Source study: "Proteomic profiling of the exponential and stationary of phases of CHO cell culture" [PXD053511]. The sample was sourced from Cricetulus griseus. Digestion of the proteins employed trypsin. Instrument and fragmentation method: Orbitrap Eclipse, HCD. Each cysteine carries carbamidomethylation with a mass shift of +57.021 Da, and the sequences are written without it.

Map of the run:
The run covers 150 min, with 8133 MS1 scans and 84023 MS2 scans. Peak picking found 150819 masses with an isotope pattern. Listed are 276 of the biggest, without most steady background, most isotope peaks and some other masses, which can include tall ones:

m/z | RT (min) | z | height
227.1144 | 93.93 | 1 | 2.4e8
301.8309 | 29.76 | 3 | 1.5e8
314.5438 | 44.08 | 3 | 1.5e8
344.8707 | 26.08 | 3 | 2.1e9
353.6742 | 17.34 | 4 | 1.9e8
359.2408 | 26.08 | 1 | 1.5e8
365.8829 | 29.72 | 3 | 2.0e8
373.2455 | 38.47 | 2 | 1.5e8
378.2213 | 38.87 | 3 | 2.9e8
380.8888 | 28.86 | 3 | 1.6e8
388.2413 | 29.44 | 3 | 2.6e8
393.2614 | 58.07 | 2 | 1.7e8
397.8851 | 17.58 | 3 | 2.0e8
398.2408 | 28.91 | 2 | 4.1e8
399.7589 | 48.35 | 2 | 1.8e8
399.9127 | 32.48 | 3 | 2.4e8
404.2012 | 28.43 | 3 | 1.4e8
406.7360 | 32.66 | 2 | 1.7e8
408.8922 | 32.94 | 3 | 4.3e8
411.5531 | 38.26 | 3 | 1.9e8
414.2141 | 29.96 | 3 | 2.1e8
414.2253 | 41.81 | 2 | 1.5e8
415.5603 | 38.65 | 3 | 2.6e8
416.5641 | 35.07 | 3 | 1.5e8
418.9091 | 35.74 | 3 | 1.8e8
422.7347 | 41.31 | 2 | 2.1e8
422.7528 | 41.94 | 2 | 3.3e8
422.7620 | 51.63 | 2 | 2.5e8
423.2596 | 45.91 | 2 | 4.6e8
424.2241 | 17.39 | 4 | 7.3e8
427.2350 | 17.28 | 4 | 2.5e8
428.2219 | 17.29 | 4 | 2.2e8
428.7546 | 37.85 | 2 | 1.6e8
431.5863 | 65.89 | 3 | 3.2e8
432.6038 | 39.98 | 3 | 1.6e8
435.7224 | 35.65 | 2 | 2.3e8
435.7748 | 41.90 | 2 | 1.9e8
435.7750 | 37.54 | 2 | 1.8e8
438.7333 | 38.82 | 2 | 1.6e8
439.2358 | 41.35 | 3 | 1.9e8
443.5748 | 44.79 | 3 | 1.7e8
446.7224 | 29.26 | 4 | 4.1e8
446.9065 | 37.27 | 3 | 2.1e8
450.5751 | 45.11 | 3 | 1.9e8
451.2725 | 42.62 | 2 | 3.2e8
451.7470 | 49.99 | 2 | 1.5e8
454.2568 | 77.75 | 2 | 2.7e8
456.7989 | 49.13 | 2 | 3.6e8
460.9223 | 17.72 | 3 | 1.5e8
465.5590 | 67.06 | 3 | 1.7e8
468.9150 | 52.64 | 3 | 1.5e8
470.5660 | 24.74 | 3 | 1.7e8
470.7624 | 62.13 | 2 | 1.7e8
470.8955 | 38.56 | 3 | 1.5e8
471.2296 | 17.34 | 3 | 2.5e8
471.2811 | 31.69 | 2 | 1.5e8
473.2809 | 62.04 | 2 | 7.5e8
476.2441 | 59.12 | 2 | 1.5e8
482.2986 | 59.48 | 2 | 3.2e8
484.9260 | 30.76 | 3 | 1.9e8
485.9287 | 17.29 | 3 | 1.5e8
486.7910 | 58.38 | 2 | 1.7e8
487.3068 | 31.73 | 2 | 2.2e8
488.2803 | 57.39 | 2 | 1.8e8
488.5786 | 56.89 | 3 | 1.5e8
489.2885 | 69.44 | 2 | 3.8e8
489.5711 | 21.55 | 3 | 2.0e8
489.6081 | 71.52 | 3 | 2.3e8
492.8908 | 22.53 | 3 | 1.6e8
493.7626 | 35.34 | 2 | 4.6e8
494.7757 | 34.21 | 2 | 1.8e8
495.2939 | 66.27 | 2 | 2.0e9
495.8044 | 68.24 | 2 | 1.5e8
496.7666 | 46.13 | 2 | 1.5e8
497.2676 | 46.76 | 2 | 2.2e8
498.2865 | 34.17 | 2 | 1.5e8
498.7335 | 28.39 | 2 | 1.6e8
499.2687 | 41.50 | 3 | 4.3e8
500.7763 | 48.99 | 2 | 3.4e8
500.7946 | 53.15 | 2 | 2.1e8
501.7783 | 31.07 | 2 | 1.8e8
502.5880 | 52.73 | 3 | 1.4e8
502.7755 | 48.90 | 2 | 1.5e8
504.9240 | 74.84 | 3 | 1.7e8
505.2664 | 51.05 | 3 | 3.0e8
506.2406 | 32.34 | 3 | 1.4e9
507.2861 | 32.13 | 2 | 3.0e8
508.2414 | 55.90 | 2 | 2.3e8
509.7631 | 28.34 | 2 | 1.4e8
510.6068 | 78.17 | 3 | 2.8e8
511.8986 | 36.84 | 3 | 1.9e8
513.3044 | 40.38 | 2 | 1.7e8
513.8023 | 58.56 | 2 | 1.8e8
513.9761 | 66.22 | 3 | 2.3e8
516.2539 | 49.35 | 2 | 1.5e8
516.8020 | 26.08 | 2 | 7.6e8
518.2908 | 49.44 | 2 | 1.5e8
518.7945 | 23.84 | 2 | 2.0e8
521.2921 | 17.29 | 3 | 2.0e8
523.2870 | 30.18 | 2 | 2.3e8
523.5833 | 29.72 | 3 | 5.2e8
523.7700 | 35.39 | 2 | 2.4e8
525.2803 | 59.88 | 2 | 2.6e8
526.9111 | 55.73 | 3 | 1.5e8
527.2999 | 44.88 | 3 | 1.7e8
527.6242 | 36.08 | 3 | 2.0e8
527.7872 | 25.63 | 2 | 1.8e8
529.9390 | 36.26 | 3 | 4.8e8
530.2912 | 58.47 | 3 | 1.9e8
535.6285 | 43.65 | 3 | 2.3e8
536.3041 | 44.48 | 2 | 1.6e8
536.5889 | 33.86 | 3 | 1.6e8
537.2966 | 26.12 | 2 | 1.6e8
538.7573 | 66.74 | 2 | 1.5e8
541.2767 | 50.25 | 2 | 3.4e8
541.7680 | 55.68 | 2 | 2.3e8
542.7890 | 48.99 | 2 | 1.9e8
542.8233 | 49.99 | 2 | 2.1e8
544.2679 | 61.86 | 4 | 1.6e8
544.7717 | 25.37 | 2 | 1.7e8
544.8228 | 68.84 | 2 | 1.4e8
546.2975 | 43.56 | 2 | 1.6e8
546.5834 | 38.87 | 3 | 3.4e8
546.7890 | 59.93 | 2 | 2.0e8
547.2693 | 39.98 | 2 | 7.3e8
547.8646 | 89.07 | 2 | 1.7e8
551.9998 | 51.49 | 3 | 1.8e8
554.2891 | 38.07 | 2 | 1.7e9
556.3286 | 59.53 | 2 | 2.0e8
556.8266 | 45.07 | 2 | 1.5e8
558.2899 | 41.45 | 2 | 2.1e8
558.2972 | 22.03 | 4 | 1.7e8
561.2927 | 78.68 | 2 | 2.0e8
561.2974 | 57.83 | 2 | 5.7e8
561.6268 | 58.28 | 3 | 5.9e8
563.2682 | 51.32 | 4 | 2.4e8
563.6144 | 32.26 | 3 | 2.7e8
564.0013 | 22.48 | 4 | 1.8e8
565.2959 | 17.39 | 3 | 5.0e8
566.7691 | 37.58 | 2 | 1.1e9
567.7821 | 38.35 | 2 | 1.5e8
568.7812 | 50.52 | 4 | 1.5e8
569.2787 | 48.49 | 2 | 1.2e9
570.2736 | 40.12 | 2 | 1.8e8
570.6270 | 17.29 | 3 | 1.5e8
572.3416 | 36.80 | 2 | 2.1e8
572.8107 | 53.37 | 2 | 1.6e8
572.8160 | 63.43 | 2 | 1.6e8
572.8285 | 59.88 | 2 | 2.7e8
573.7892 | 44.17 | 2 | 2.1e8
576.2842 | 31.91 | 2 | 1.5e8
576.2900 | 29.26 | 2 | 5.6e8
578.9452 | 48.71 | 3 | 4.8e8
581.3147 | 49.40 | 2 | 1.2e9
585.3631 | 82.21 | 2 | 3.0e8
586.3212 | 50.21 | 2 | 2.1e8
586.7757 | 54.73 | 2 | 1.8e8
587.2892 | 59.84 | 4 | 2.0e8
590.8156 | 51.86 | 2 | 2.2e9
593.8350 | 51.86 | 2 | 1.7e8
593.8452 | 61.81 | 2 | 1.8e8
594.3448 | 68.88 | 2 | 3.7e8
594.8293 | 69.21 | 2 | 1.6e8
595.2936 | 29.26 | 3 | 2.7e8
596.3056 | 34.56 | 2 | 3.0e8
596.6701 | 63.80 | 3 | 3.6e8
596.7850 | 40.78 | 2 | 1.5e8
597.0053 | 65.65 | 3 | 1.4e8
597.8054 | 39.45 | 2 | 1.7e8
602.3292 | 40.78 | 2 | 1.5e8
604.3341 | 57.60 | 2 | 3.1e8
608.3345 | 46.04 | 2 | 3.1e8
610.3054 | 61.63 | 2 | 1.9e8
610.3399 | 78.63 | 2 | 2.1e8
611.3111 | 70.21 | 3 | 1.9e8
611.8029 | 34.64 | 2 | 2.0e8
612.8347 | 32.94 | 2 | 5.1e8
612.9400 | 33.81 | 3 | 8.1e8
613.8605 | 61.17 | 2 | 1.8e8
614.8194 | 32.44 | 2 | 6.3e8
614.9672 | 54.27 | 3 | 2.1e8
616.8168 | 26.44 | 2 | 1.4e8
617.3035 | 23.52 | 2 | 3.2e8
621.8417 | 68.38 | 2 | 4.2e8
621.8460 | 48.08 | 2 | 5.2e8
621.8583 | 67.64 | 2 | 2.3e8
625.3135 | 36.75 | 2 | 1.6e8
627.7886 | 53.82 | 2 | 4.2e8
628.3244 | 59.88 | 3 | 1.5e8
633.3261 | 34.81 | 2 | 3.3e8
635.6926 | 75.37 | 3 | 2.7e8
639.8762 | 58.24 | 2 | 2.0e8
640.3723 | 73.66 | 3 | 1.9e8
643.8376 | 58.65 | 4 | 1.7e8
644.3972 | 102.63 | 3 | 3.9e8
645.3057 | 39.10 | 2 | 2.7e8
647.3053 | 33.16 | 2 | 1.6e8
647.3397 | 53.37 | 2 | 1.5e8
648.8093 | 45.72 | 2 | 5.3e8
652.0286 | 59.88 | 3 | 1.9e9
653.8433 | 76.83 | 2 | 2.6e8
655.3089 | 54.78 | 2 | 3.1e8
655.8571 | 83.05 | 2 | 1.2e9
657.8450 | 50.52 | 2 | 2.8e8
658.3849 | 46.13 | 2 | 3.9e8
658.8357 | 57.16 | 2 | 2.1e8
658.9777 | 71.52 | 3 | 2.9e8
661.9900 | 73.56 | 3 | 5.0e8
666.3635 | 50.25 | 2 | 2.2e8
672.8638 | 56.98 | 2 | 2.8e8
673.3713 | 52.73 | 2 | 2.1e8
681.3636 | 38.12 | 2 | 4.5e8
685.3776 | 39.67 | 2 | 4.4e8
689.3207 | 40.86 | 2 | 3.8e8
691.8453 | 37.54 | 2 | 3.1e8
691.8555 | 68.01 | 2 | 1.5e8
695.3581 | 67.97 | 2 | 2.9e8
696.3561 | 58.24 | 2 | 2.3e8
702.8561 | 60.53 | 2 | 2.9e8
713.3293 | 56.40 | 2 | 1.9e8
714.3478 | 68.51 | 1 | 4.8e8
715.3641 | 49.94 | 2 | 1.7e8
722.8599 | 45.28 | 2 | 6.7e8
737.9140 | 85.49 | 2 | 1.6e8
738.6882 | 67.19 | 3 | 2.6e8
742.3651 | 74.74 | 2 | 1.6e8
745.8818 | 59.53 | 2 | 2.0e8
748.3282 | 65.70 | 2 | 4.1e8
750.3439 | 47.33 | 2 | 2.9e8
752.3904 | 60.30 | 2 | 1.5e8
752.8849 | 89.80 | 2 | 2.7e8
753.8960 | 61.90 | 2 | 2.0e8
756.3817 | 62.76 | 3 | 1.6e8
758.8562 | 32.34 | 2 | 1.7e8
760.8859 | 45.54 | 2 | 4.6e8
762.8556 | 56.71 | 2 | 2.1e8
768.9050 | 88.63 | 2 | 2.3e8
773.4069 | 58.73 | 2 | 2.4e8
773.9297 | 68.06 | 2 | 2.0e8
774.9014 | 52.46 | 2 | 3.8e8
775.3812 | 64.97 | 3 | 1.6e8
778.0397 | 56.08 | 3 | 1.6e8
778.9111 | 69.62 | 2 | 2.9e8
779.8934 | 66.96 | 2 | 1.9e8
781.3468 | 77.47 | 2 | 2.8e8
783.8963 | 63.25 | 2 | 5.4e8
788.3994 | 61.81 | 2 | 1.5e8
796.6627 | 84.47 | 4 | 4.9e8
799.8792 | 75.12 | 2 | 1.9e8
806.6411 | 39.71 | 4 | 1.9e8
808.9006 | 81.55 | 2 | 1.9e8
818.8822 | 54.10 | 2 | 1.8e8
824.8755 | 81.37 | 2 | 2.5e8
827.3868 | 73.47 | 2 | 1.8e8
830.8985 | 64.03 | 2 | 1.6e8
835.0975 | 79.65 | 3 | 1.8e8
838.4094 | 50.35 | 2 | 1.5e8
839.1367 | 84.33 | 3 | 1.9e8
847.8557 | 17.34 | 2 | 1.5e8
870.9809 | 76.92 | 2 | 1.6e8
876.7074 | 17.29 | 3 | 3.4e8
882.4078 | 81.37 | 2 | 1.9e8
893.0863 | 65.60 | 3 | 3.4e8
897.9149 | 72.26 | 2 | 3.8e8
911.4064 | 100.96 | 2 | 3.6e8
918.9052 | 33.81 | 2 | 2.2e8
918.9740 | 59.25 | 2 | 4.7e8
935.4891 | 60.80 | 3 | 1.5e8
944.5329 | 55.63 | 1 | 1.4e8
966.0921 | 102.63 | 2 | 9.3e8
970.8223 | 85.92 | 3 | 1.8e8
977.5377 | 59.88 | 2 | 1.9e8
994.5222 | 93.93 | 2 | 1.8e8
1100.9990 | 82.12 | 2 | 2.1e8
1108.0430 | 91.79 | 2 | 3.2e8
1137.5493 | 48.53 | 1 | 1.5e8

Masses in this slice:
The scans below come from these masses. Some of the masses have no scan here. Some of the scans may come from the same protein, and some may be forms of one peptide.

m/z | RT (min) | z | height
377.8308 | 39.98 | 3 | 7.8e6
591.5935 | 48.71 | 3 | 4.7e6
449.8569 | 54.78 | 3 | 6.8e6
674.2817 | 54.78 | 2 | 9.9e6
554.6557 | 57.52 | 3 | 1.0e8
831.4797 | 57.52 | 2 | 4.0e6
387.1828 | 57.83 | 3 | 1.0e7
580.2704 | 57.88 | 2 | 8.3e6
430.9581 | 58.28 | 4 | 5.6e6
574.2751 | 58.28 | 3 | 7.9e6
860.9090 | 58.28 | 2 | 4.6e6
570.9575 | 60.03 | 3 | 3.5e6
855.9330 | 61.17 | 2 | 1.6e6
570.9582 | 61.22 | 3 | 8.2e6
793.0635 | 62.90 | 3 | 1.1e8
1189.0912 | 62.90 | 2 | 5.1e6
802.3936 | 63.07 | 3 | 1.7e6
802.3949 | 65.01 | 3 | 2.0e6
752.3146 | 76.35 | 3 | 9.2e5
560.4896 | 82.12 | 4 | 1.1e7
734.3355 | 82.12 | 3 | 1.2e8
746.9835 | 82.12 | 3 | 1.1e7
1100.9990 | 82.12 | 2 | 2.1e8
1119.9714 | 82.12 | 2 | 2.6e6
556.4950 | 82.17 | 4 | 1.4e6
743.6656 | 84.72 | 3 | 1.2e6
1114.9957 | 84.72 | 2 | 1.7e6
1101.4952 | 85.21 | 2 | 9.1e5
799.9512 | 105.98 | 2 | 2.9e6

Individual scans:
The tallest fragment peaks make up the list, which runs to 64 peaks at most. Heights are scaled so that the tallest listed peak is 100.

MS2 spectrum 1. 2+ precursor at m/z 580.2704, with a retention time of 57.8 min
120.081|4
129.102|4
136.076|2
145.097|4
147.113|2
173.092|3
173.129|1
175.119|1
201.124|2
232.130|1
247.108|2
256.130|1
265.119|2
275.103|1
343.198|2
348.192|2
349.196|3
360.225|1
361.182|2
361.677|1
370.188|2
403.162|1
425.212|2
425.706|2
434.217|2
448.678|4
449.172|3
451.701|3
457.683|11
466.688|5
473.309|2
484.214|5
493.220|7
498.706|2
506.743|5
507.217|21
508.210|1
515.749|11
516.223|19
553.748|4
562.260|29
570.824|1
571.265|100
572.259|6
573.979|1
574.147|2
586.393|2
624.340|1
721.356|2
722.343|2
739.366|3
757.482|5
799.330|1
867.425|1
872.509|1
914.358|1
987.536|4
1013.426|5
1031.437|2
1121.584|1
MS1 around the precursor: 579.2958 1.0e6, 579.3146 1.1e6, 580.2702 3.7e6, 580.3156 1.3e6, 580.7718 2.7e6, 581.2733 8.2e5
Peptide call: EYQDLLNVK, carrying a calcium ion in place of two protons (+37.947 Da) at an undetermined site
Estimated probability: 90%
Fragment assignments: y1 147.113, y3 360.225, y4 473.309, y5 586.393, y6 739.366, y6^2 370.188, y7 867.425, y7^2 434.217, y8^2 515.749, b4 574.147, b7 914.358, b8 1013.426, y1-H2O 129.102, y3-NH3 343.198, y6-H2O 721.356, y6-NH3 722.343, y6-H2O^2 361.182, y6-NH3^2 361.677, y7-H2O^2 425.212, y7-NH3^2 425.706, y8-H2O^2 506.743, b2-H2O 275.103, b3-H2O 403.162, a2 265.119, precursor-H2O^2 571.265, int. QD(+37.95)LL 508.210, immonium Y 136.076

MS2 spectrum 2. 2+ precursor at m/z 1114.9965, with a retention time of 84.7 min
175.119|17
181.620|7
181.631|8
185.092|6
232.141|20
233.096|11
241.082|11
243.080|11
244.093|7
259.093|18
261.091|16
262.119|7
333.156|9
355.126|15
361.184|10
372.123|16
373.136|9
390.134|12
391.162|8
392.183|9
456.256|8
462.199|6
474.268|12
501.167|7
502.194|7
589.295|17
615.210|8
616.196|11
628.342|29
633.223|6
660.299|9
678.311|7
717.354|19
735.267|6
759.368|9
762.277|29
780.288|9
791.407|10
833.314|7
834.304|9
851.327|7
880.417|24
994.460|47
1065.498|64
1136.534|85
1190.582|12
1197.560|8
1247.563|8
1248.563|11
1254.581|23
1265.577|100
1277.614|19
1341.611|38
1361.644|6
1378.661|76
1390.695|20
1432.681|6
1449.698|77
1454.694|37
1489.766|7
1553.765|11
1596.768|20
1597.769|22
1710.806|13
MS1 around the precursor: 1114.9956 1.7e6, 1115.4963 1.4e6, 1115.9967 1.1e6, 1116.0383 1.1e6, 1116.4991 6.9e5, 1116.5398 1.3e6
Peptide call: EMEENFALEAANYQDT(+27.99)IGR
Estimated probability: 85%
Fragment assignments: y1 175.119, y2 232.141, y4 474.268, y5 589.295, y6 717.354, y7 880.417, y8 994.460, y9 1065.498, y10 1136.534, y11 1265.577, y12 1378.661, y13 1449.698, y14 1596.768, y15 1710.806, b2 261.091, b3 390.134, b5 633.223, b6 780.288, b7 851.327, y4-H2O 456.256, y11-H2O 1247.563, y12-NH3 1361.644, y13-NH3 1432.681, b2-H2O 243.080, b3-H2O 372.123, b4-H2O 501.167, b5-H2O 615.210, b5-NH3 616.196, b6-H2O 762.277, b7-H2O 833.314, b7-NH3 834.304, a2 233.096, int. EE-H2O 241.082, int. EN 244.093, int. EE 259.093, int. NF 262.119, int. NFA 333.156, int. EEN-H2O 355.126, int. EEN 373.136, int. ENF 391.162, int. ENFA 462.199, y11-H2O M+1 1248.563, y14 M+1 1597.769

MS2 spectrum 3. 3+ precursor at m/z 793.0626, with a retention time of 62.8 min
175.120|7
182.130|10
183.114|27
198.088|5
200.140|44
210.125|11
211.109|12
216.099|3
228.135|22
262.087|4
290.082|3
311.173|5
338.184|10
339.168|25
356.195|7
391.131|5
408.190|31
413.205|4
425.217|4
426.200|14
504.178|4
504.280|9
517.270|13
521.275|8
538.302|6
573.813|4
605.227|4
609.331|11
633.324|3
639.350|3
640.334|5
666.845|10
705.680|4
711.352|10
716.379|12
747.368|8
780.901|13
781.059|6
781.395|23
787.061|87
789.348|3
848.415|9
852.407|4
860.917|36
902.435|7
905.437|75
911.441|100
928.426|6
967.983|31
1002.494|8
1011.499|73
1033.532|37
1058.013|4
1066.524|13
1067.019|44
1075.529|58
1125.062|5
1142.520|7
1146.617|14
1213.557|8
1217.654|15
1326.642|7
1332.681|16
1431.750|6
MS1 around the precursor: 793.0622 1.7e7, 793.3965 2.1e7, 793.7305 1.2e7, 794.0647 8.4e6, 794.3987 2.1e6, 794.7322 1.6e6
Peptide call: QVQSLTCEVDALKGTNESLER
Estimated probability: 99%
Fragment assignments: y1 175.120, y4 504.280, y5 633.324, y6 747.368, y7 848.415, y8 905.437, y9 1033.532, y9^2 517.270, y10 1146.617, y10^2 573.813, y11 1217.654, y11^2 609.331, y12 1332.681, y12^2 666.845, y13 1431.750, y13^2 716.379, y14^2 780.901, y15^2 860.917, y16^2 911.441, y17^2 967.983, y18^2 1011.499, y19^2 1075.529, y20^2 1125.062, b2 228.135, b3 356.195, y15-NH3^2 852.407, y16-H2O^2 902.435, y18-H2O^2 1002.494, y19-H2O^2 1066.524, y19-NH3^2 1067.019, b2-H2O 210.125, b2-NH3 211.109, b3-H2O 338.184, b3-NH3 339.168, b4-H2O 425.217, b4-NH3 426.200, b5-H2O 538.302, b6-H2O 639.350, b6-NH3 640.334, b8-H2O 928.426, b10-H2O 1142.520, b11-H2O 1213.557, b12-H2O 1326.642, a2 200.140, precursor-H2O^3 787.061, int. QS-H2O 198.088, int. QS 216.099, int. TC 262.087, int. CE 290.082, int. TCE 391.131, int. CEVD 504.178

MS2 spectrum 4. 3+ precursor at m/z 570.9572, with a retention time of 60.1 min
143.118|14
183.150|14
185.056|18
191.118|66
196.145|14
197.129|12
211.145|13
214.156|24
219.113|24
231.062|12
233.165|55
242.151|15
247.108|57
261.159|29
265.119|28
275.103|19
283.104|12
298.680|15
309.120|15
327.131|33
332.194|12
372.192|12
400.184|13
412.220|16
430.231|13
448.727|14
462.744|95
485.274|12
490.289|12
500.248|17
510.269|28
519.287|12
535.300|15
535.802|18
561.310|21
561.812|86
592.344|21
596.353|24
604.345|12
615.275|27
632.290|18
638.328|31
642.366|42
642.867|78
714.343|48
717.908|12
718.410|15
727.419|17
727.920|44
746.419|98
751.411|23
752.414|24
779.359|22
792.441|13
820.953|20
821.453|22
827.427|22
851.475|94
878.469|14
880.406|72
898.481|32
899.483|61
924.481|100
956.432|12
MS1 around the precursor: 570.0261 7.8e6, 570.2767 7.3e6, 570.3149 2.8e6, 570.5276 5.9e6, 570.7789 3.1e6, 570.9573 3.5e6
Peptide call: ETNLESLPLVDTHS(+27.99)K
Estimated probability: 20%
Could also be: ETNLESLPLVDT(+27.99)HSK, probability 10%; ETNLESLPLVDTHSK(+27.99), probability 5%
These differ only in where the modification sits.
Fragment assignments (best match): y4 500.248, y5 615.275, y6 714.343, y7 827.427, y8 924.481, y8^2 462.744, y9^2 519.287, b3-H2O 327.131

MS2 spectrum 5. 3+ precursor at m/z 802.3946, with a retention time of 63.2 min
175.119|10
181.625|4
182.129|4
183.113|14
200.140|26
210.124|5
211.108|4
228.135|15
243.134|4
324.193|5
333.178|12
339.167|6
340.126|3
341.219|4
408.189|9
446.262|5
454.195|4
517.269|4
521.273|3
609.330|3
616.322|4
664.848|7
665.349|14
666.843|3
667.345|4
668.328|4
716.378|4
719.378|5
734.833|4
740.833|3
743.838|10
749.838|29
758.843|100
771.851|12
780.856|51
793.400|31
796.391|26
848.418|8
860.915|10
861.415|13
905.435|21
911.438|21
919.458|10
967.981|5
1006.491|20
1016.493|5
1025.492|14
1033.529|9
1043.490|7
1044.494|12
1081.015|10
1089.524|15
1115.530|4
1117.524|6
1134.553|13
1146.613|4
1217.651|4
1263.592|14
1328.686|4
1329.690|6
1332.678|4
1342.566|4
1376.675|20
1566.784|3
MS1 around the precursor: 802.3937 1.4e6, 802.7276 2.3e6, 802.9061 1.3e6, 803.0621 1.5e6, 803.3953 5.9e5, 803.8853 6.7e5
Against scan 3, this peptide measures about 28.00 Da heavier. Recurring here: that scan's y11, y11^2, y12, y12^2, y13^2, y15^2, y16^2 and y17^2. Moved by the same mass, divided by the ion's charge: that scan's y18^2 to 1025.492, y19^2 to 1089.524.
Peptide call: QVQS(+27.99)LTCEVDALKGTNESLER
Estimated probability: 90%
Fragment assignments: y1 175.119, y7 848.418, y8 905.435, y9 1033.529, y9^2 517.269, y10 1146.613, y11 1217.651, y11^2 609.330, y12 1332.678, y12^2 666.843, y13^2 716.378, y15^2 860.915, y16^2 911.438, y17^2 967.981, y18^2 1025.492, y19^2 1089.524, b2 228.135, y19-NH3^2 1081.015, b2-H2O 210.124, b2-NH3 211.108, b3-NH3 339.167, b4-NH3 454.195, b6-H2O 667.345, b6-NH3 668.328, a2 200.140, precursor-H2O^3 796.391, y15^2 M+1 861.415

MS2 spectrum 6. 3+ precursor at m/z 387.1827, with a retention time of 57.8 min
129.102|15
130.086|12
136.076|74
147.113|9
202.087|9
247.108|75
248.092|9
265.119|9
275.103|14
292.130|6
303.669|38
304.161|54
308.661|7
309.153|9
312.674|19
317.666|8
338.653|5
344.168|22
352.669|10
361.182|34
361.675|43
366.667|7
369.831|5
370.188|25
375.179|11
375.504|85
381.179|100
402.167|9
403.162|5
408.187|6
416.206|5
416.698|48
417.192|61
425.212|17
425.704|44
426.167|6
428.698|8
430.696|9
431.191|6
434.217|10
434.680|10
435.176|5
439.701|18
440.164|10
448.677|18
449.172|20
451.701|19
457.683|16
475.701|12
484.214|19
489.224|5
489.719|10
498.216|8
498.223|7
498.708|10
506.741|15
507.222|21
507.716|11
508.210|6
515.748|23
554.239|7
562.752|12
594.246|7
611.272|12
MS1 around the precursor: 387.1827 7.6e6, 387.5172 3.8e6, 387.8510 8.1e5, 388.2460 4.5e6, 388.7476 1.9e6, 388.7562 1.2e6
Same neutral mass as scan 1, in a different charge state and at about the same time. The peaks in common include scan 1's y1, y6^2, y7^2 and y8^2.
Peptide call: EYQDLLNVK with a calcium ion in place of two protons (+37.947 Da) (unlocalised)
Estimated probability: 90%
Fragment assignments: y1 147.113, y6^2 370.188, y7^2 434.217, y8^2 515.748, y8^3 344.168, y1-H2O 129.102, y1-NH3 130.086, y6-H2O^2 361.182, y6-NH3^2 361.675, y7-H2O^2 425.212, y7-NH3^2 425.704, y8-H2O^2 506.741, b2-H2O 275.103, b3-H2O 403.162, a2 265.119, precursor-H2O^3 381.179, int. QD(+37.95)LL 508.210, immonium Y 136.076

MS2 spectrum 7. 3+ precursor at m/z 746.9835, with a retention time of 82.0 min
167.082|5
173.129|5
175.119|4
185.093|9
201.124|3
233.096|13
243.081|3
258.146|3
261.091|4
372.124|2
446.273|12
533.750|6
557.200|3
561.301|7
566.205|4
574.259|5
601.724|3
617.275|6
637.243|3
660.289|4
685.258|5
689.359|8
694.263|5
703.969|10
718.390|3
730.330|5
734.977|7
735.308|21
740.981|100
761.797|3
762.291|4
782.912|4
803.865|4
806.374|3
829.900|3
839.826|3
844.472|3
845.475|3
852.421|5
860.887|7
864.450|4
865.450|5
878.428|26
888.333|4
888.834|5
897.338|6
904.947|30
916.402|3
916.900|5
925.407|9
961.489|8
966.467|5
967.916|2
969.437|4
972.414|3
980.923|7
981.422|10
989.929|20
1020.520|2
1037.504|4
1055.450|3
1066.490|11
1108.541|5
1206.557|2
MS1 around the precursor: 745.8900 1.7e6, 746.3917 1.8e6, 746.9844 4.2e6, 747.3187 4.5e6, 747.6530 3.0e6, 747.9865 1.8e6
Peptide call: EMEENFALEAANYQDTIGR and a calcium ion in place of two protons (+37.947 Da), position not fixed by the fragments
Estimated probability: 90%
Fragment assignments: y1 175.119, y4 446.273, y5 561.301, y6 689.359, y7 852.421, y8 966.467, y9 1037.504, y10 1108.541, y13^2 730.330, y14^2 803.865, y15^2 860.887, y16^2 925.407, y16^3 617.275, y17^2 989.929, y17^3 660.289, y18^2 1055.450, y18^3 703.969, b2 261.091, y16-H2O^2 916.402, y16-NH3^2 916.900, y17-H2O^2 980.923, y17-NH3^2 981.422, b2-H2O 243.081, b3-H2O 372.124, a2 233.096, precursor-H2O^3 740.981

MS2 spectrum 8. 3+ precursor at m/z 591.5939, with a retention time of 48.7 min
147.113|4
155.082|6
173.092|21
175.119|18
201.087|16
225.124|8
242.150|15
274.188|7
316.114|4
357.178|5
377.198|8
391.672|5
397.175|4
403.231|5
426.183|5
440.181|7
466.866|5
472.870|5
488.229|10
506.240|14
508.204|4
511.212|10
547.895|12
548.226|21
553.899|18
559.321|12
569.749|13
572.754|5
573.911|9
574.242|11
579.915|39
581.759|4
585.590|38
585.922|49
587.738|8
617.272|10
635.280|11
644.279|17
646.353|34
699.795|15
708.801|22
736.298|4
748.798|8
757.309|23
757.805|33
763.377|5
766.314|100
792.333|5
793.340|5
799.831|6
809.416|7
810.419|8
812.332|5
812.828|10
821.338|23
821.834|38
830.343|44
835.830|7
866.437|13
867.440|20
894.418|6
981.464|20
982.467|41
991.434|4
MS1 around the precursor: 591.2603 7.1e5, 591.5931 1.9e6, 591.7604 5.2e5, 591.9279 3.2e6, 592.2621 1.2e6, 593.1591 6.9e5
Peptide call: no reliable match

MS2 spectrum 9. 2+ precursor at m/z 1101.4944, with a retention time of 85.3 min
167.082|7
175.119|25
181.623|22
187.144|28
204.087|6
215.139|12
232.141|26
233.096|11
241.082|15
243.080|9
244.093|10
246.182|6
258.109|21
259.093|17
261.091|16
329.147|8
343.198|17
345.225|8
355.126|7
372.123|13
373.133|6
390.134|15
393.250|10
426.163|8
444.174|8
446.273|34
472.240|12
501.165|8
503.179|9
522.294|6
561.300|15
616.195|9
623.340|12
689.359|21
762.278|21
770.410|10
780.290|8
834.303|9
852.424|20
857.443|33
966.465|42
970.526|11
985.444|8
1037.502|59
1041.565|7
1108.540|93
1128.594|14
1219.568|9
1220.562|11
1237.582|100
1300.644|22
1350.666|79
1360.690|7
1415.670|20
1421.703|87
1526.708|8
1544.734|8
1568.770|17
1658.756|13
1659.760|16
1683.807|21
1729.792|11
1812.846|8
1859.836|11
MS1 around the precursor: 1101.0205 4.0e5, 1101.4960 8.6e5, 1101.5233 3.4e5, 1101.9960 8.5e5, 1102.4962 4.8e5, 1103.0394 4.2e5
Peptide call: EMEENFALEAANYQDTIGR with an M+1 precursor
Estimated probability: 60%
Could also be: EMEEN(+0.98)FALEAANYQDTIGR, probability 30%
The extra dalton could be deamidation or an isotope peak.
Fragment assignments (best match): y1 175.119, y2 232.141, y3 345.225, y4 446.273, y5 561.300, y6 689.359, y7 852.424, y8 966.465, y9 1037.502, y10 1108.540, y11 1237.582, y12 1350.666, y13 1421.703, y14 1568.770, b2 261.091, b3 390.134, b6 780.290, y11-H2O 1219.568, y11-NH3 1220.562, b2-H2O 243.080, b3-H2O 372.123, b4-H2O 501.165, b5-NH3 616.195, b6-H2O 762.278, b7-NH3 834.303, a2 233.096, int. TI-CO 187.144, int. TI 215.139, int. EE-H2O 241.082, int. EN 244.093, int. EE 259.093, int. EEN-H2O 355.126, int. EEN 373.133

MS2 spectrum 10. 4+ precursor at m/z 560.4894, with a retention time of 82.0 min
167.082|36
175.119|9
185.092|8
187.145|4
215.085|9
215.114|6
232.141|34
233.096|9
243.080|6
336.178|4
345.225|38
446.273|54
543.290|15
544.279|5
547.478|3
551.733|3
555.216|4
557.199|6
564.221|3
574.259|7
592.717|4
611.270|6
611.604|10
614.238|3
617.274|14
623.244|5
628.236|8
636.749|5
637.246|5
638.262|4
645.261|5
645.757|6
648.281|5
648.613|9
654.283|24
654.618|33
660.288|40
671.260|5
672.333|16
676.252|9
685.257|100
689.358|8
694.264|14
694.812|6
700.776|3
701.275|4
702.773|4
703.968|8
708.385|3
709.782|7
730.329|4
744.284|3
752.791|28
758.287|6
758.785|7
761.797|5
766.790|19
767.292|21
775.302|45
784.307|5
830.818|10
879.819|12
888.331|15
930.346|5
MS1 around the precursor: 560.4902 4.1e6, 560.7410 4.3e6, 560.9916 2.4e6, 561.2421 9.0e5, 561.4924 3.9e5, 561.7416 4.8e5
Peptide call: EMEENFALEAANYQDTIGR with a calcium ion in place of two protons (+37.947 Da) (unlocalised)
Estimated probability: 40%
Fragment assignments: y1 175.119, y2 232.141, y3 345.225, y4 446.273, y6 689.358, y12^2 694.812, y13^2 730.329, y2-NH3 215.114, y5-H2O 543.290, y5-NH3 544.279, y6-NH3 672.333, y6-H2O^2 336.178, b2-H2O 243.080, a2 233.096

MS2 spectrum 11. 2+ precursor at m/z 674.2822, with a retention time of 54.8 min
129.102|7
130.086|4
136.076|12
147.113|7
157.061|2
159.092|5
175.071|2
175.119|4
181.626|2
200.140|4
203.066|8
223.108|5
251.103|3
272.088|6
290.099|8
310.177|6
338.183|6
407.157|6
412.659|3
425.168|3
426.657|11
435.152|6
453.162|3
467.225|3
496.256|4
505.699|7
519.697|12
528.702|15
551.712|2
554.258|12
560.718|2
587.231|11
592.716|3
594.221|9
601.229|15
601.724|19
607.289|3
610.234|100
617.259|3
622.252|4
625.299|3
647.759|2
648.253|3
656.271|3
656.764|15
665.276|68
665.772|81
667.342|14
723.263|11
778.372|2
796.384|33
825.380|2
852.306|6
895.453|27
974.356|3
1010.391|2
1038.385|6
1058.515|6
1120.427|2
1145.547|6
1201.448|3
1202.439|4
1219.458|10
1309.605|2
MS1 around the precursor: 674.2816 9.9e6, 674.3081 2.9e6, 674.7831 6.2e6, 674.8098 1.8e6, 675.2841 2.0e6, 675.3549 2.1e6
Peptide call: NLQEAEEWYK plus a calcium ion in place of two protons (+37.947 Da), site not determined
Estimated probability: 90%
Fragment assignments: y1 147.113, y2 310.177, y3 496.256, y4 625.299, y6 825.380, y8 1120.427, y8^2 560.718, y9^2 617.259, b5 594.221, b6 723.263, b7 852.306, b8 1038.385, b9 1201.448, y1-H2O 129.102, y1-NH3 130.086, y4-H2O 607.289, y7-H2O 974.356, y8-H2O^2 551.712, b3-H2O 338.183, a2 200.140, a8 1010.391, precursor-H2O^2 665.276, precursor-NH3^2 665.772, immonium Y 136.076, immonium W 159.092

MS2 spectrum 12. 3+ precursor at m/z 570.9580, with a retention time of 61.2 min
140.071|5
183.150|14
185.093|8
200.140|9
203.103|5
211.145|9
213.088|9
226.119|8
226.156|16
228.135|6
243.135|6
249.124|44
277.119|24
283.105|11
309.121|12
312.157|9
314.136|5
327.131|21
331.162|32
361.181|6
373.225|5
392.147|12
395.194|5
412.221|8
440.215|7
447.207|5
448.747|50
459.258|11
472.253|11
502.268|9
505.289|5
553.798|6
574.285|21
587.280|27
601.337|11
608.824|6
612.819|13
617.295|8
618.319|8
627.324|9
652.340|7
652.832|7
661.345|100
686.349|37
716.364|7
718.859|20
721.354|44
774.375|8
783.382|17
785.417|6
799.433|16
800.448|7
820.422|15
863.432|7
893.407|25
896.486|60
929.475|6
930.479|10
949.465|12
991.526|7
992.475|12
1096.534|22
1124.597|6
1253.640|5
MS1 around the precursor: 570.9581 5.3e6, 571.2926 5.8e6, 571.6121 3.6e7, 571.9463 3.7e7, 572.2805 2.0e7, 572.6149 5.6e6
Peptide call: ETNLES(+27.99)LPLVDTHSK
Estimated probability: 90%
Fragment assignments: y4 472.253, y5 587.280, y6 686.349, y7 799.433, y8 896.486, y8^2 448.747, y9^2 505.289, y11 1253.640, y11^2 627.324, b10 1124.597, y10-H2O^2 553.798, y11-H2O^2 618.319, b2-H2O 213.088, b3-H2O 327.131, b4-H2O 440.215, a2 203.103

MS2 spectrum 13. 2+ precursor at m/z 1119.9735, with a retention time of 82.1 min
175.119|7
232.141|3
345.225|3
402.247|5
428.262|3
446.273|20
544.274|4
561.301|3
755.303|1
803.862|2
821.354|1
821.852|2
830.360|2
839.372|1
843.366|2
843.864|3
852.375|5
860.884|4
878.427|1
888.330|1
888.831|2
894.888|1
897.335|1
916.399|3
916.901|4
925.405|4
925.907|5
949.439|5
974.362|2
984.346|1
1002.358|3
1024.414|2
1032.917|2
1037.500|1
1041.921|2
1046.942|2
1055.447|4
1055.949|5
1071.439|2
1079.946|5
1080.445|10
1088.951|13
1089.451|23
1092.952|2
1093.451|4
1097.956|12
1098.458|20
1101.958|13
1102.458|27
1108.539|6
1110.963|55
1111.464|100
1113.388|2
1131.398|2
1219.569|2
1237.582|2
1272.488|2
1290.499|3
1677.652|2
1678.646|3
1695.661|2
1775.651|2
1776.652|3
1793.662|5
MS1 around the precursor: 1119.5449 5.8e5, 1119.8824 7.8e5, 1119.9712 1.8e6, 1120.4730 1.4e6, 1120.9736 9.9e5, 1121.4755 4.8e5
Peptide call: none found

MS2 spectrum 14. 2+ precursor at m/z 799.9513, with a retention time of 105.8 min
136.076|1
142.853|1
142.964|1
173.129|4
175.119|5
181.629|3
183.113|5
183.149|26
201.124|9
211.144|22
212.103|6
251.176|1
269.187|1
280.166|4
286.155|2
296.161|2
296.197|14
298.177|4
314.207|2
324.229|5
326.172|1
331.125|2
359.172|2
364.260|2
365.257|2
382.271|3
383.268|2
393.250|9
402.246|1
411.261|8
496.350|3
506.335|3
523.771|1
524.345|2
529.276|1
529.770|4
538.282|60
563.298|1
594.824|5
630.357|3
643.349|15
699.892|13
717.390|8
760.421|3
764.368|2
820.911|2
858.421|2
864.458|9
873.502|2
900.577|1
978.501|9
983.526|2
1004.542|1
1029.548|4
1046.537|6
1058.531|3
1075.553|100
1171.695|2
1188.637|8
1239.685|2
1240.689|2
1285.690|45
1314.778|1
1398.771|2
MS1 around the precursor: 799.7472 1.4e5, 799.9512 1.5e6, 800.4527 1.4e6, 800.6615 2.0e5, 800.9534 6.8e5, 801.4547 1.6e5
Peptide call: ISLPLPNFSS(+27.99)LNLR
Estimated probability: 85%
Fragment assignments: y1 175.119, y3 402.246, y5 630.357, y6 717.390, y7 864.458, y8 978.501, y9 1075.553, y9^2 538.282, y10 1188.637, y10^2 594.824, y11 1285.690, y11^2 643.349, y12 1398.771, y12^2 699.892, b2 201.124, b3 314.207, b4 411.261, b5 524.345, y9-NH3 1058.531, y9-H2O^2 529.276, y9-NH3^2 529.770, b2-H2O 183.113, b3-H2O 296.197, b4-H2O 393.250, b5-H2O 506.335, a2 173.129, a4 383.268, a5 496.350, int. LP-CO 183.149, int. LP 211.144, int. PN 212.103, int. SLP-H2O 280.166, int. SLP 298.177, int. LPL 324.229, int. PNF 359.172

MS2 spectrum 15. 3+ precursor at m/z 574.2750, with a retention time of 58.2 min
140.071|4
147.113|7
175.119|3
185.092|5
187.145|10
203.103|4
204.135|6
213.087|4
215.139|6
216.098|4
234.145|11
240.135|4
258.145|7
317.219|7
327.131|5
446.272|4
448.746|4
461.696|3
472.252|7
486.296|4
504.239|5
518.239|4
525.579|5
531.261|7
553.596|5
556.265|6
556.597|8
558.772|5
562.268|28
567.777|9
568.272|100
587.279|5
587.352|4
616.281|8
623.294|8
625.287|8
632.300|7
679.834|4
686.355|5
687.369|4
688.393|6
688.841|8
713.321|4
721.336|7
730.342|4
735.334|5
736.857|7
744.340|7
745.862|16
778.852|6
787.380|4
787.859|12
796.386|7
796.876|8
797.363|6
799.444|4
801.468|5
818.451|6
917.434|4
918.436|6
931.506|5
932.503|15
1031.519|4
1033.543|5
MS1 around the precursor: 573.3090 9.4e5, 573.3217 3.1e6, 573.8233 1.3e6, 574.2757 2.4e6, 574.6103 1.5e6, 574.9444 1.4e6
Against scan 12, the neutral mass is about 9.95 Da heavier. The peaks in common include that scan's y4, y5, y6 and y8^2. Moved by the same mass, divided by the ion's charge: scan 12's y11^2 to 632.300.
Peptide call: ETNLESLPLVDTHSK with a calcium ion in place of two protons (+37.947 Da) (unlocalised)
Estimated probability: 90%
Fragment assignments: y1 147.113, y2 234.145, y4 472.252, y5 587.279, y6 686.355, y8^2 448.746, y11^2 632.300, y12^2 688.841, y13^2 745.862, y14^2 796.386, y14^3 531.261, b13^2 744.340, b14^2 787.859, y11-H2O^2 623.294, y12-H2O^2 679.834, y13-H2O^2 736.857, y14-H2O^2 787.380, b2-H2O 213.087, b3-H2O 327.131, b13-H2O^2 735.334, b14-H2O^2 778.852, a2 203.103, precursor-H2O^3 568.272, int. TN 216.098

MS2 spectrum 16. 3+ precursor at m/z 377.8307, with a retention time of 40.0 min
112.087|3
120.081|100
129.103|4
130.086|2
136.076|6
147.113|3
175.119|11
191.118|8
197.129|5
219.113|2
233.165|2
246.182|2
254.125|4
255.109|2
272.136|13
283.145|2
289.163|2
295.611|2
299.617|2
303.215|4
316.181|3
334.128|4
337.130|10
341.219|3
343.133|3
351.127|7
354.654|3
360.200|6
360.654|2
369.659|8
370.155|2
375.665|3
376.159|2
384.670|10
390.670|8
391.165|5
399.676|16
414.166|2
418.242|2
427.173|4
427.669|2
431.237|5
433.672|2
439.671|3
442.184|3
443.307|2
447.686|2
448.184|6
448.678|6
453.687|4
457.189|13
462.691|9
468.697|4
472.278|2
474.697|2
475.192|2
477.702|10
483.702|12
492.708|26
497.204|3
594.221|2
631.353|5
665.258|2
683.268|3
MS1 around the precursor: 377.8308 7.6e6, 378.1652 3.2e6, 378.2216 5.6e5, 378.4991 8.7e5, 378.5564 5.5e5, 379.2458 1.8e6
Peptide call: FADLSEAANR with a calcium ion in place of two protons (+37.947 Da) (unlocalised)
Estimated probability: 90%
Fragment assignments: y1 175.119, y2 289.163, y3 360.200, y4 431.237, y5^2 299.617, y6^2 343.133, y7^2 399.676, y8^2 457.189, y9^2 492.708, b2 219.113, y2-NH3 272.136, y6-H2O^2 334.128, y7-H2O^2 390.670, y7-NH3^2 391.165, y8-H2O^2 448.184, y8-NH3^2 448.678, y9-H2O^2 483.702, a2 191.118, immonium R-NH3 112.087, immonium F 120.081

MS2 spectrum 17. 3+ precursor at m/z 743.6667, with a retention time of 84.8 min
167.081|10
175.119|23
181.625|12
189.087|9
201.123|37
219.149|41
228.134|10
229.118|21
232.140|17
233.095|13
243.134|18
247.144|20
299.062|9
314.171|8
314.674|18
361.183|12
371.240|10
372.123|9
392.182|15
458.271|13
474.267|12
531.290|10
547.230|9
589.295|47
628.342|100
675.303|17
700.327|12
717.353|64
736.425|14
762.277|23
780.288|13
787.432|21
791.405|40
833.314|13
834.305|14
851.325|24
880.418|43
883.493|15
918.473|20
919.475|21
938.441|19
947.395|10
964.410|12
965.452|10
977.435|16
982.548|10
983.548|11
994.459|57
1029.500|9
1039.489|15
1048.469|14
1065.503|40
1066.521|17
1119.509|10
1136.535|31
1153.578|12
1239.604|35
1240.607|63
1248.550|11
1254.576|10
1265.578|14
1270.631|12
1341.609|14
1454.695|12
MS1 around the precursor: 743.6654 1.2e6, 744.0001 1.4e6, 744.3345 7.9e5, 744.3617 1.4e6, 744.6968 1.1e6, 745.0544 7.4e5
The same neutral mass as scan 2, at another charge and at about the same time. Shared peaks include that scan's y4, y5, y6, y7, y8, y9, y10 and y11.
Peptide call: EMEENFALEAANYQDT(+27.99)IGR
Estimated probability: 85%
Fragment assignments: y1 175.119, y2 232.140, y4 474.267, y5 589.295, y6 717.353, y7 880.418, y8 994.459, y9 1065.503, y10 1136.535, y11 1265.578, b6 780.288, b7 851.325, b8 964.410, y6-NH3 700.327, y8-NH3 977.435, y9-NH3 1048.469, y10-NH3 1119.509, y11-NH3 1248.550, b3-H2O 372.123, b6-H2O 762.277, b7-H2O 833.314, b7-NH3 834.305, a2 233.095, int. LE 243.134, int. ALE 314.171

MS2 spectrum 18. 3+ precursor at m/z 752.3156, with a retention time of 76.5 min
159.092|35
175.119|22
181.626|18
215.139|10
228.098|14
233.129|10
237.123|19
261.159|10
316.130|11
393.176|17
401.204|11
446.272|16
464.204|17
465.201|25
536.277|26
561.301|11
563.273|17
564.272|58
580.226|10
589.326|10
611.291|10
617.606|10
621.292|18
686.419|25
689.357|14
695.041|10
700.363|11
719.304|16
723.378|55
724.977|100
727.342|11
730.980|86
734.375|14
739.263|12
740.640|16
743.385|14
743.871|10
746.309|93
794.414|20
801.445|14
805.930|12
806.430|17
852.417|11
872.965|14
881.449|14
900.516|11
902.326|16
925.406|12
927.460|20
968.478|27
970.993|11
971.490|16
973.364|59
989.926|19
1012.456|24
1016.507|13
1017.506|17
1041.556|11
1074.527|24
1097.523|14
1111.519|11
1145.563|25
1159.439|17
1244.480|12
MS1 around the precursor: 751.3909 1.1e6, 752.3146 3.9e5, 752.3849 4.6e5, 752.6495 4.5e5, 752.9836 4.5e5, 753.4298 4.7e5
Peptide call: EM(+15.99)EENFALEAANYQDTIGR, carrying a calcium ion in place of two protons (+37.947 Da) at an undetermined site
Estimated probability: 40%
Fragment assignments: y1 175.119, y4 446.272, y5 561.301, y6 689.357, y7 852.417, y16^2 925.406, y17^2 989.926, precursor-CH4SO^3 730.980, precursor-H2O^3 746.309

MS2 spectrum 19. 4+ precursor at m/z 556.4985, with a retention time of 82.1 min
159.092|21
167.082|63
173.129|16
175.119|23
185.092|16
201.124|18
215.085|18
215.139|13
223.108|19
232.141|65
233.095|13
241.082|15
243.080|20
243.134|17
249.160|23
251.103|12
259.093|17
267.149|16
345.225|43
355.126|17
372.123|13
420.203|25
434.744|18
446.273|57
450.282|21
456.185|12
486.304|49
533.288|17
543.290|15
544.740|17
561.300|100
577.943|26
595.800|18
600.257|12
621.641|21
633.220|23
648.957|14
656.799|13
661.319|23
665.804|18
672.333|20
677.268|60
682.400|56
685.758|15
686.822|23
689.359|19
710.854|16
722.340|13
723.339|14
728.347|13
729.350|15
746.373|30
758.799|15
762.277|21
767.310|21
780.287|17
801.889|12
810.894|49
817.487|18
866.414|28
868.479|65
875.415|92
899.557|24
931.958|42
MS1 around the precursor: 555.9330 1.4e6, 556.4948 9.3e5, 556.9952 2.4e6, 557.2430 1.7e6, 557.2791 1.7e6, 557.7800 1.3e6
Against scan 17, this peptide measures about 6.01 Da lighter. The peaks in common include scan 17's b6, y1 and y2.
Peptide call: EMEENFALEAANYQDTIGR with a sodium ion in place of a proton (+21.982 Da); the site is not settled
Estimated probability: 90%
Fragment assignments: y1 175.119, y2 232.141, y3 345.225, y4 446.273, y5 561.300, y6 689.359, y12^2 686.822, y13^2 722.340, b5 633.220, b6 780.287, y5-H2O 543.290, y6-NH3 672.333, b2-H2O 243.080, b3-H2O 372.123, b6-H2O 762.277, a2 233.095

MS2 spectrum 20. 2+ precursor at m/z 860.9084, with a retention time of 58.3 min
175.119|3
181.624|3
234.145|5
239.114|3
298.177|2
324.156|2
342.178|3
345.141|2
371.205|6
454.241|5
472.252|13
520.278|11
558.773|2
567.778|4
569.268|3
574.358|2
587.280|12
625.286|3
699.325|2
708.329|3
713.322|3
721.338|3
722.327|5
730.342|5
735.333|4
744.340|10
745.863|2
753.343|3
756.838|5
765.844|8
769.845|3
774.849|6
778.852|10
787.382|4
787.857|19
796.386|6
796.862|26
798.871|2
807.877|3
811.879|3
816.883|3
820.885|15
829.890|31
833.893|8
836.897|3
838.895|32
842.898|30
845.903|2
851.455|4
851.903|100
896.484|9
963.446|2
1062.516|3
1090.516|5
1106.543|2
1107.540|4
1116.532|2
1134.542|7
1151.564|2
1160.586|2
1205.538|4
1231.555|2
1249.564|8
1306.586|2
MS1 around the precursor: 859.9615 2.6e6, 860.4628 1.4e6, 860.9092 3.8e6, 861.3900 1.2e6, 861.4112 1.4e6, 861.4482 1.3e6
The same neutral mass as scan 15, in a different charge state and at about the same time. The peaks in common include that scan's b13^2, b14^2, y2, y4, y5, y13^2 and y14^2.
Peptide call: ETNLESLPLVDTHSK plus a calcium ion in place of two protons (+37.947 Da), site not determined
Estimated probability: 90%
Fragment assignments: y2 234.145, y3 371.205, y4 472.252, y5 587.280, y8 896.484, y13^2 745.863, y14^2 796.386, b3 345.141, b10 1134.542, b11 1249.564, b13^2 744.340, b14^2 787.857, y4-H2O 454.241, y5-H2O 569.268, y14-H2O^2 787.382, b10-H2O 1116.532, b11-H2O 1231.555, b13-H2O^2 735.333, b14-H2O^2 778.852, a10 1106.543, precursor-H2O^2 851.903, int. TH 239.114, int. SLP 298.177

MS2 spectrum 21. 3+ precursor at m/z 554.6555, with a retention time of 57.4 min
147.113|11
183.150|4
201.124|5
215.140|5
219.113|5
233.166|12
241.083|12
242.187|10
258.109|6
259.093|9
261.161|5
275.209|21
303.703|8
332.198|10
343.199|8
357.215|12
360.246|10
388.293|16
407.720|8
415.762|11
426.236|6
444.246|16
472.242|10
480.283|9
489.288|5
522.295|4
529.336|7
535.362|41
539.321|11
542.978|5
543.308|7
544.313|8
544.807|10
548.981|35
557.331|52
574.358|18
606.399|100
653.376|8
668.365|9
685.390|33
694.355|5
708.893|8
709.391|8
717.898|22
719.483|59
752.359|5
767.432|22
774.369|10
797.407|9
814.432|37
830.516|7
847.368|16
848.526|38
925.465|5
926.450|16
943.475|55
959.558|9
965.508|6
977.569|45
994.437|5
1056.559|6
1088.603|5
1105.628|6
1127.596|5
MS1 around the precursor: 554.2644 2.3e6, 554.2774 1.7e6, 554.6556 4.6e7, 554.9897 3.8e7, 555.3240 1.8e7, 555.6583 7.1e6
Peptide call: KVESLQEEIAFLKK
Estimated probability: 99%
Fragment assignments: y1 147.113, y2 275.209, y3 388.293, y4 535.362, y5 606.399, y5^2 303.703, y6 719.483, y6^2 360.246, y7 848.526, y8 977.569, y8^2 489.288, y9 1105.628, y11^2 653.376, y12^2 717.898, y13^2 767.432, b3 357.215, b4 444.246, b5 557.331, b6 685.390, b6^2 343.199, b7 814.432, b7^2 407.720, b8 943.475, b8^2 472.242, b9 1056.559, b10 1127.596, y7-H2O 830.516, y7-H2O^2 415.762, y8-H2O 959.558, y8-H2O^2 480.283, y9-NH3 1088.603, y9-H2O^2 544.313, y9-NH3^2 544.807, y12-H2O^2 708.893, y12-NH3^2 709.391, b4-H2O 426.236, b5-H2O 539.321, b6-NH3 668.365, b7-NH3 797.407, b8-H2O 925.465, b8-NH3 926.450, a5 529.336, precursor-NH3^3 548.981, int. SL 201.124, int. AF 219.113, int. FL-CO 233.166, int. EE-H2O 241.083, int. LK 242.187, int. QE 258.109, int. EE 259.093, int. FL 261.161, int. IAF 332.198

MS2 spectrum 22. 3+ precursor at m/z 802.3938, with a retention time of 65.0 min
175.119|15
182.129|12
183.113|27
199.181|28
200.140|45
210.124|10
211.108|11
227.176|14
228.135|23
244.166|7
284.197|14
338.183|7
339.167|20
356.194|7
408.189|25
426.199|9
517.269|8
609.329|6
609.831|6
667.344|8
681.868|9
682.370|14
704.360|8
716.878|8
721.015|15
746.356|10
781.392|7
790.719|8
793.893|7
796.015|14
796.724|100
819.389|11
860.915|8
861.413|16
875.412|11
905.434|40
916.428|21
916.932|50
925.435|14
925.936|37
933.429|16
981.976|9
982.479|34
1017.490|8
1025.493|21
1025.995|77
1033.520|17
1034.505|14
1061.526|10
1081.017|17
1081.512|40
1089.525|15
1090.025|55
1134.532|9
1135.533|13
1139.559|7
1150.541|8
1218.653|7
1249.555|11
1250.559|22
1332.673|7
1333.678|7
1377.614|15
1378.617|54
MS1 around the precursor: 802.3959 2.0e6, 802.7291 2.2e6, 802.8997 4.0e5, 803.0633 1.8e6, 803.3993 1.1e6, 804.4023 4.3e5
Same precursor as scan 5, but 2 min later. A modification may sit on another residue here, which would move the fragments between the two sites. Shared peaks include that scan's y8, y9, y9^2, y11^2, y12, y15^2, y18^2 and y19^2.
Peptide call: QVQSLT(+27.99)CEVDALKGTNESLER
Estimated probability: 90%
Fragment assignments: y1 175.119, y8 905.434, y9 1033.520, y9^2 517.269, y11^2 609.329, y12 1332.673, y15^2 860.915, y16^2 925.435, y17^2 981.976, y18^2 1025.493, y19^2 1089.525, b2 228.135, b3 356.194, y16-H2O^2 916.428, y19-NH3^2 1081.017, b2-H2O 210.124, b2-NH3 211.108, b3-H2O 338.183, b3-NH3 339.167, b4-NH3 426.199, b6-H2O 667.344, a2 200.140, precursor-NH3^3 796.724, y11^2 M+1 609.831, y19-NH3^2 M+1 1081.512, y12 M+1 1333.678

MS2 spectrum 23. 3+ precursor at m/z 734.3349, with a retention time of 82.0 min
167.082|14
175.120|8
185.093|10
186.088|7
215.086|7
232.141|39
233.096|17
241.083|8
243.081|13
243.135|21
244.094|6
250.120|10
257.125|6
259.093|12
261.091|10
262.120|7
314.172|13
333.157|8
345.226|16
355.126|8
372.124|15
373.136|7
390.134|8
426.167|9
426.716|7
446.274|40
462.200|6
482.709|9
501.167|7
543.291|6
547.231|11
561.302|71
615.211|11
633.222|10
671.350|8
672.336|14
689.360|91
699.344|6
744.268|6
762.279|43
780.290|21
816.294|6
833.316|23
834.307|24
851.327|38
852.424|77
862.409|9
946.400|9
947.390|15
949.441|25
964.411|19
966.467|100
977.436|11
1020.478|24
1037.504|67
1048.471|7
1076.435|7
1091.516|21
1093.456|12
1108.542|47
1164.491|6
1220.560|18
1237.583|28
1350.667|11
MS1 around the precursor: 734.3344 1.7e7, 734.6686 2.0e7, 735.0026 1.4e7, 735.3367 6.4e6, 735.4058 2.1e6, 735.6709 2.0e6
Relative to scan 19, this peptide measures about 21.98 Da lighter. The peaks in common include that scan's b5, b6, y1, y2, y3, y4, y5 and y6.
Peptide call: EMEENFALEAANYQDTIGR
Estimated probability: 99%
Fragment assignments: y1 175.120, y2 232.141, y3 345.226, y4 446.274, y5 561.302, y6 689.360, y7 852.424, y7^2 426.716, y8 966.467, y9 1037.504, y10 1108.542, y11 1237.583, y12 1350.667, b2 261.091, b3 390.134, b5 633.222, b6 780.290, b7 851.327, b8 964.411, b9 1093.456, b10 1164.491, y5-H2O 543.291, y6-H2O 671.350, y6-NH3 672.336, y8-NH3 949.441, y9-NH3 1020.478, y10-NH3 1091.516, y11-NH3 1220.560, b2-H2O 243.081, b3-H2O 372.124, b4-H2O 501.167, b5-H2O 615.211, b6-H2O 762.279, b7-H2O 833.316, b7-NH3 834.307, b8-H2O 946.400, b8-NH3 947.390, b9-NH3 1076.435, a2 233.096, int. AN 186.088, int. EE-H2O 241.083, int. LE 243.135, int. EN 244.094, int. AAN 257.125, int. EE 259.093, int. NF 262.120, int. ALE 314.172, int. NFA 333.157, int. EEN-H2O 355.126, int. EEN 373.136, int. ENFA 462.200

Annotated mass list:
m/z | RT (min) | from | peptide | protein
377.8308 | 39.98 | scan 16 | FADLSEAANR and a calcium ion in place of two protons (+37.947 Da), position not fixed by the fragments | VIM
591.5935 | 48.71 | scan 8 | unlabelled | -
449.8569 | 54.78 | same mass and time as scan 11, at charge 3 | NLQEAEEWYK plus a calcium ion in place of two protons (+37.947 Da), site not determined | VIM
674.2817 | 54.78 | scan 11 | NLQEAEEWYK, carrying a calcium ion in place of two protons (+37.947 Da) at an undetermined site | VIM
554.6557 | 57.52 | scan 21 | KVESLQEEIAFLKK | VIM
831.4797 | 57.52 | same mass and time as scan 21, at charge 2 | KVESLQEEIAFLKK | VIM
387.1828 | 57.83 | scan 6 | EYQDLLNVK, carrying a calcium ion in place of two protons (+37.947 Da) at an undetermined site | VIM
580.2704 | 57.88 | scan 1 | EYQDLLNVK and a calcium ion in place of two protons (+37.947 Da), position not fixed by the fragments | VIM
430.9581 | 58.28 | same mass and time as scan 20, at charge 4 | ETNLESLPLVDTHSK with a calcium ion in place of two protons (+37.947 Da) (unlocalised) | VIM
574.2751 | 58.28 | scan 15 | ETNLESLPLVDTHSK and a calcium ion in place of two protons (+37.947 Da), position not fixed by the fragments | VIM
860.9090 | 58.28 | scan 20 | ETNLESLPLVDTHSK plus a calcium ion in place of two protons (+37.947 Da), site not determined | VIM
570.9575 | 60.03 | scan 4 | ETNLESLPLVDTHS(+27.99)K (only a guess) | VIM, if the peptide is right
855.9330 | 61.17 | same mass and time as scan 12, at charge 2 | ETNLES(+27.99)LPLVDTHSK | VIM
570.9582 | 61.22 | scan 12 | ETNLES(+27.99)LPLVDTHSK | VIM
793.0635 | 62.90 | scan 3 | QVQSLTCEVDALKGTNESLER | VIM
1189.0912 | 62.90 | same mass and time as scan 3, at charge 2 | QVQSLTCEVDALKGTNESLER | VIM
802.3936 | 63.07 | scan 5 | QVQS(+27.99)LTCEVDALKGTNESLER | VIM
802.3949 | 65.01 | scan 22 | QVQSLT(+27.99)CEVDALKGTNESLER | VIM
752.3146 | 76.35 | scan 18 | EM(+15.99)EENFALEAANYQDTIGR with a calcium ion in place of two protons (+37.947 Da); the site is not settled (only a guess) | VIM, if the peptide is right
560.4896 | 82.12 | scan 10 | EMEENFALEAANYQDTIGR and a calcium ion in place of two protons (+37.947 Da), position not fixed by the fragments (only a guess) | VIM, if the peptide is right
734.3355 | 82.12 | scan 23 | EMEENFALEAANYQDTIGR | VIM
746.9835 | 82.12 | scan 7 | EMEENFALEAANYQDTIGR + a calcium ion in place of two protons (+37.947 Da) (site open) | VIM
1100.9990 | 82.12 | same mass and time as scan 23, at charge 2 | EMEENFALEAANYQDTIGR | VIM
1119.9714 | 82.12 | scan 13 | unlabelled | -
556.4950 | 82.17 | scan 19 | EMEENFALEAANYQDTIGR, carrying a sodium ion in place of a proton (+21.982 Da) at an undetermined site | VIM
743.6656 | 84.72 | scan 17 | EMEENFALEAANYQDT(+27.99)IGR | VIM
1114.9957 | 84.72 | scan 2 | EMEENFALEAANYQDT(+27.99)IGR | VIM
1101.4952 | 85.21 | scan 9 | EMEENFALEAANYQDTIGR with an M+1 precursor (uncertain) | VIM
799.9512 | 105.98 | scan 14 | ISLPLPNFSS(+27.99)LNLR | VIM

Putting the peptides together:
- Scans 1, 2, 3, 5, 6, 7, 9, 11, 12, 14, 15, 16, 17, 19, 20, 21, 22 and 23: 8 peptides of Vimentin (VIM, P48670). These scans cover residues 205-218, 265-274, 277-286, 304-324, 328-346, 364-372 and 393-421 of its 448 residues. Scans 4, 10 and 18 may belong here too.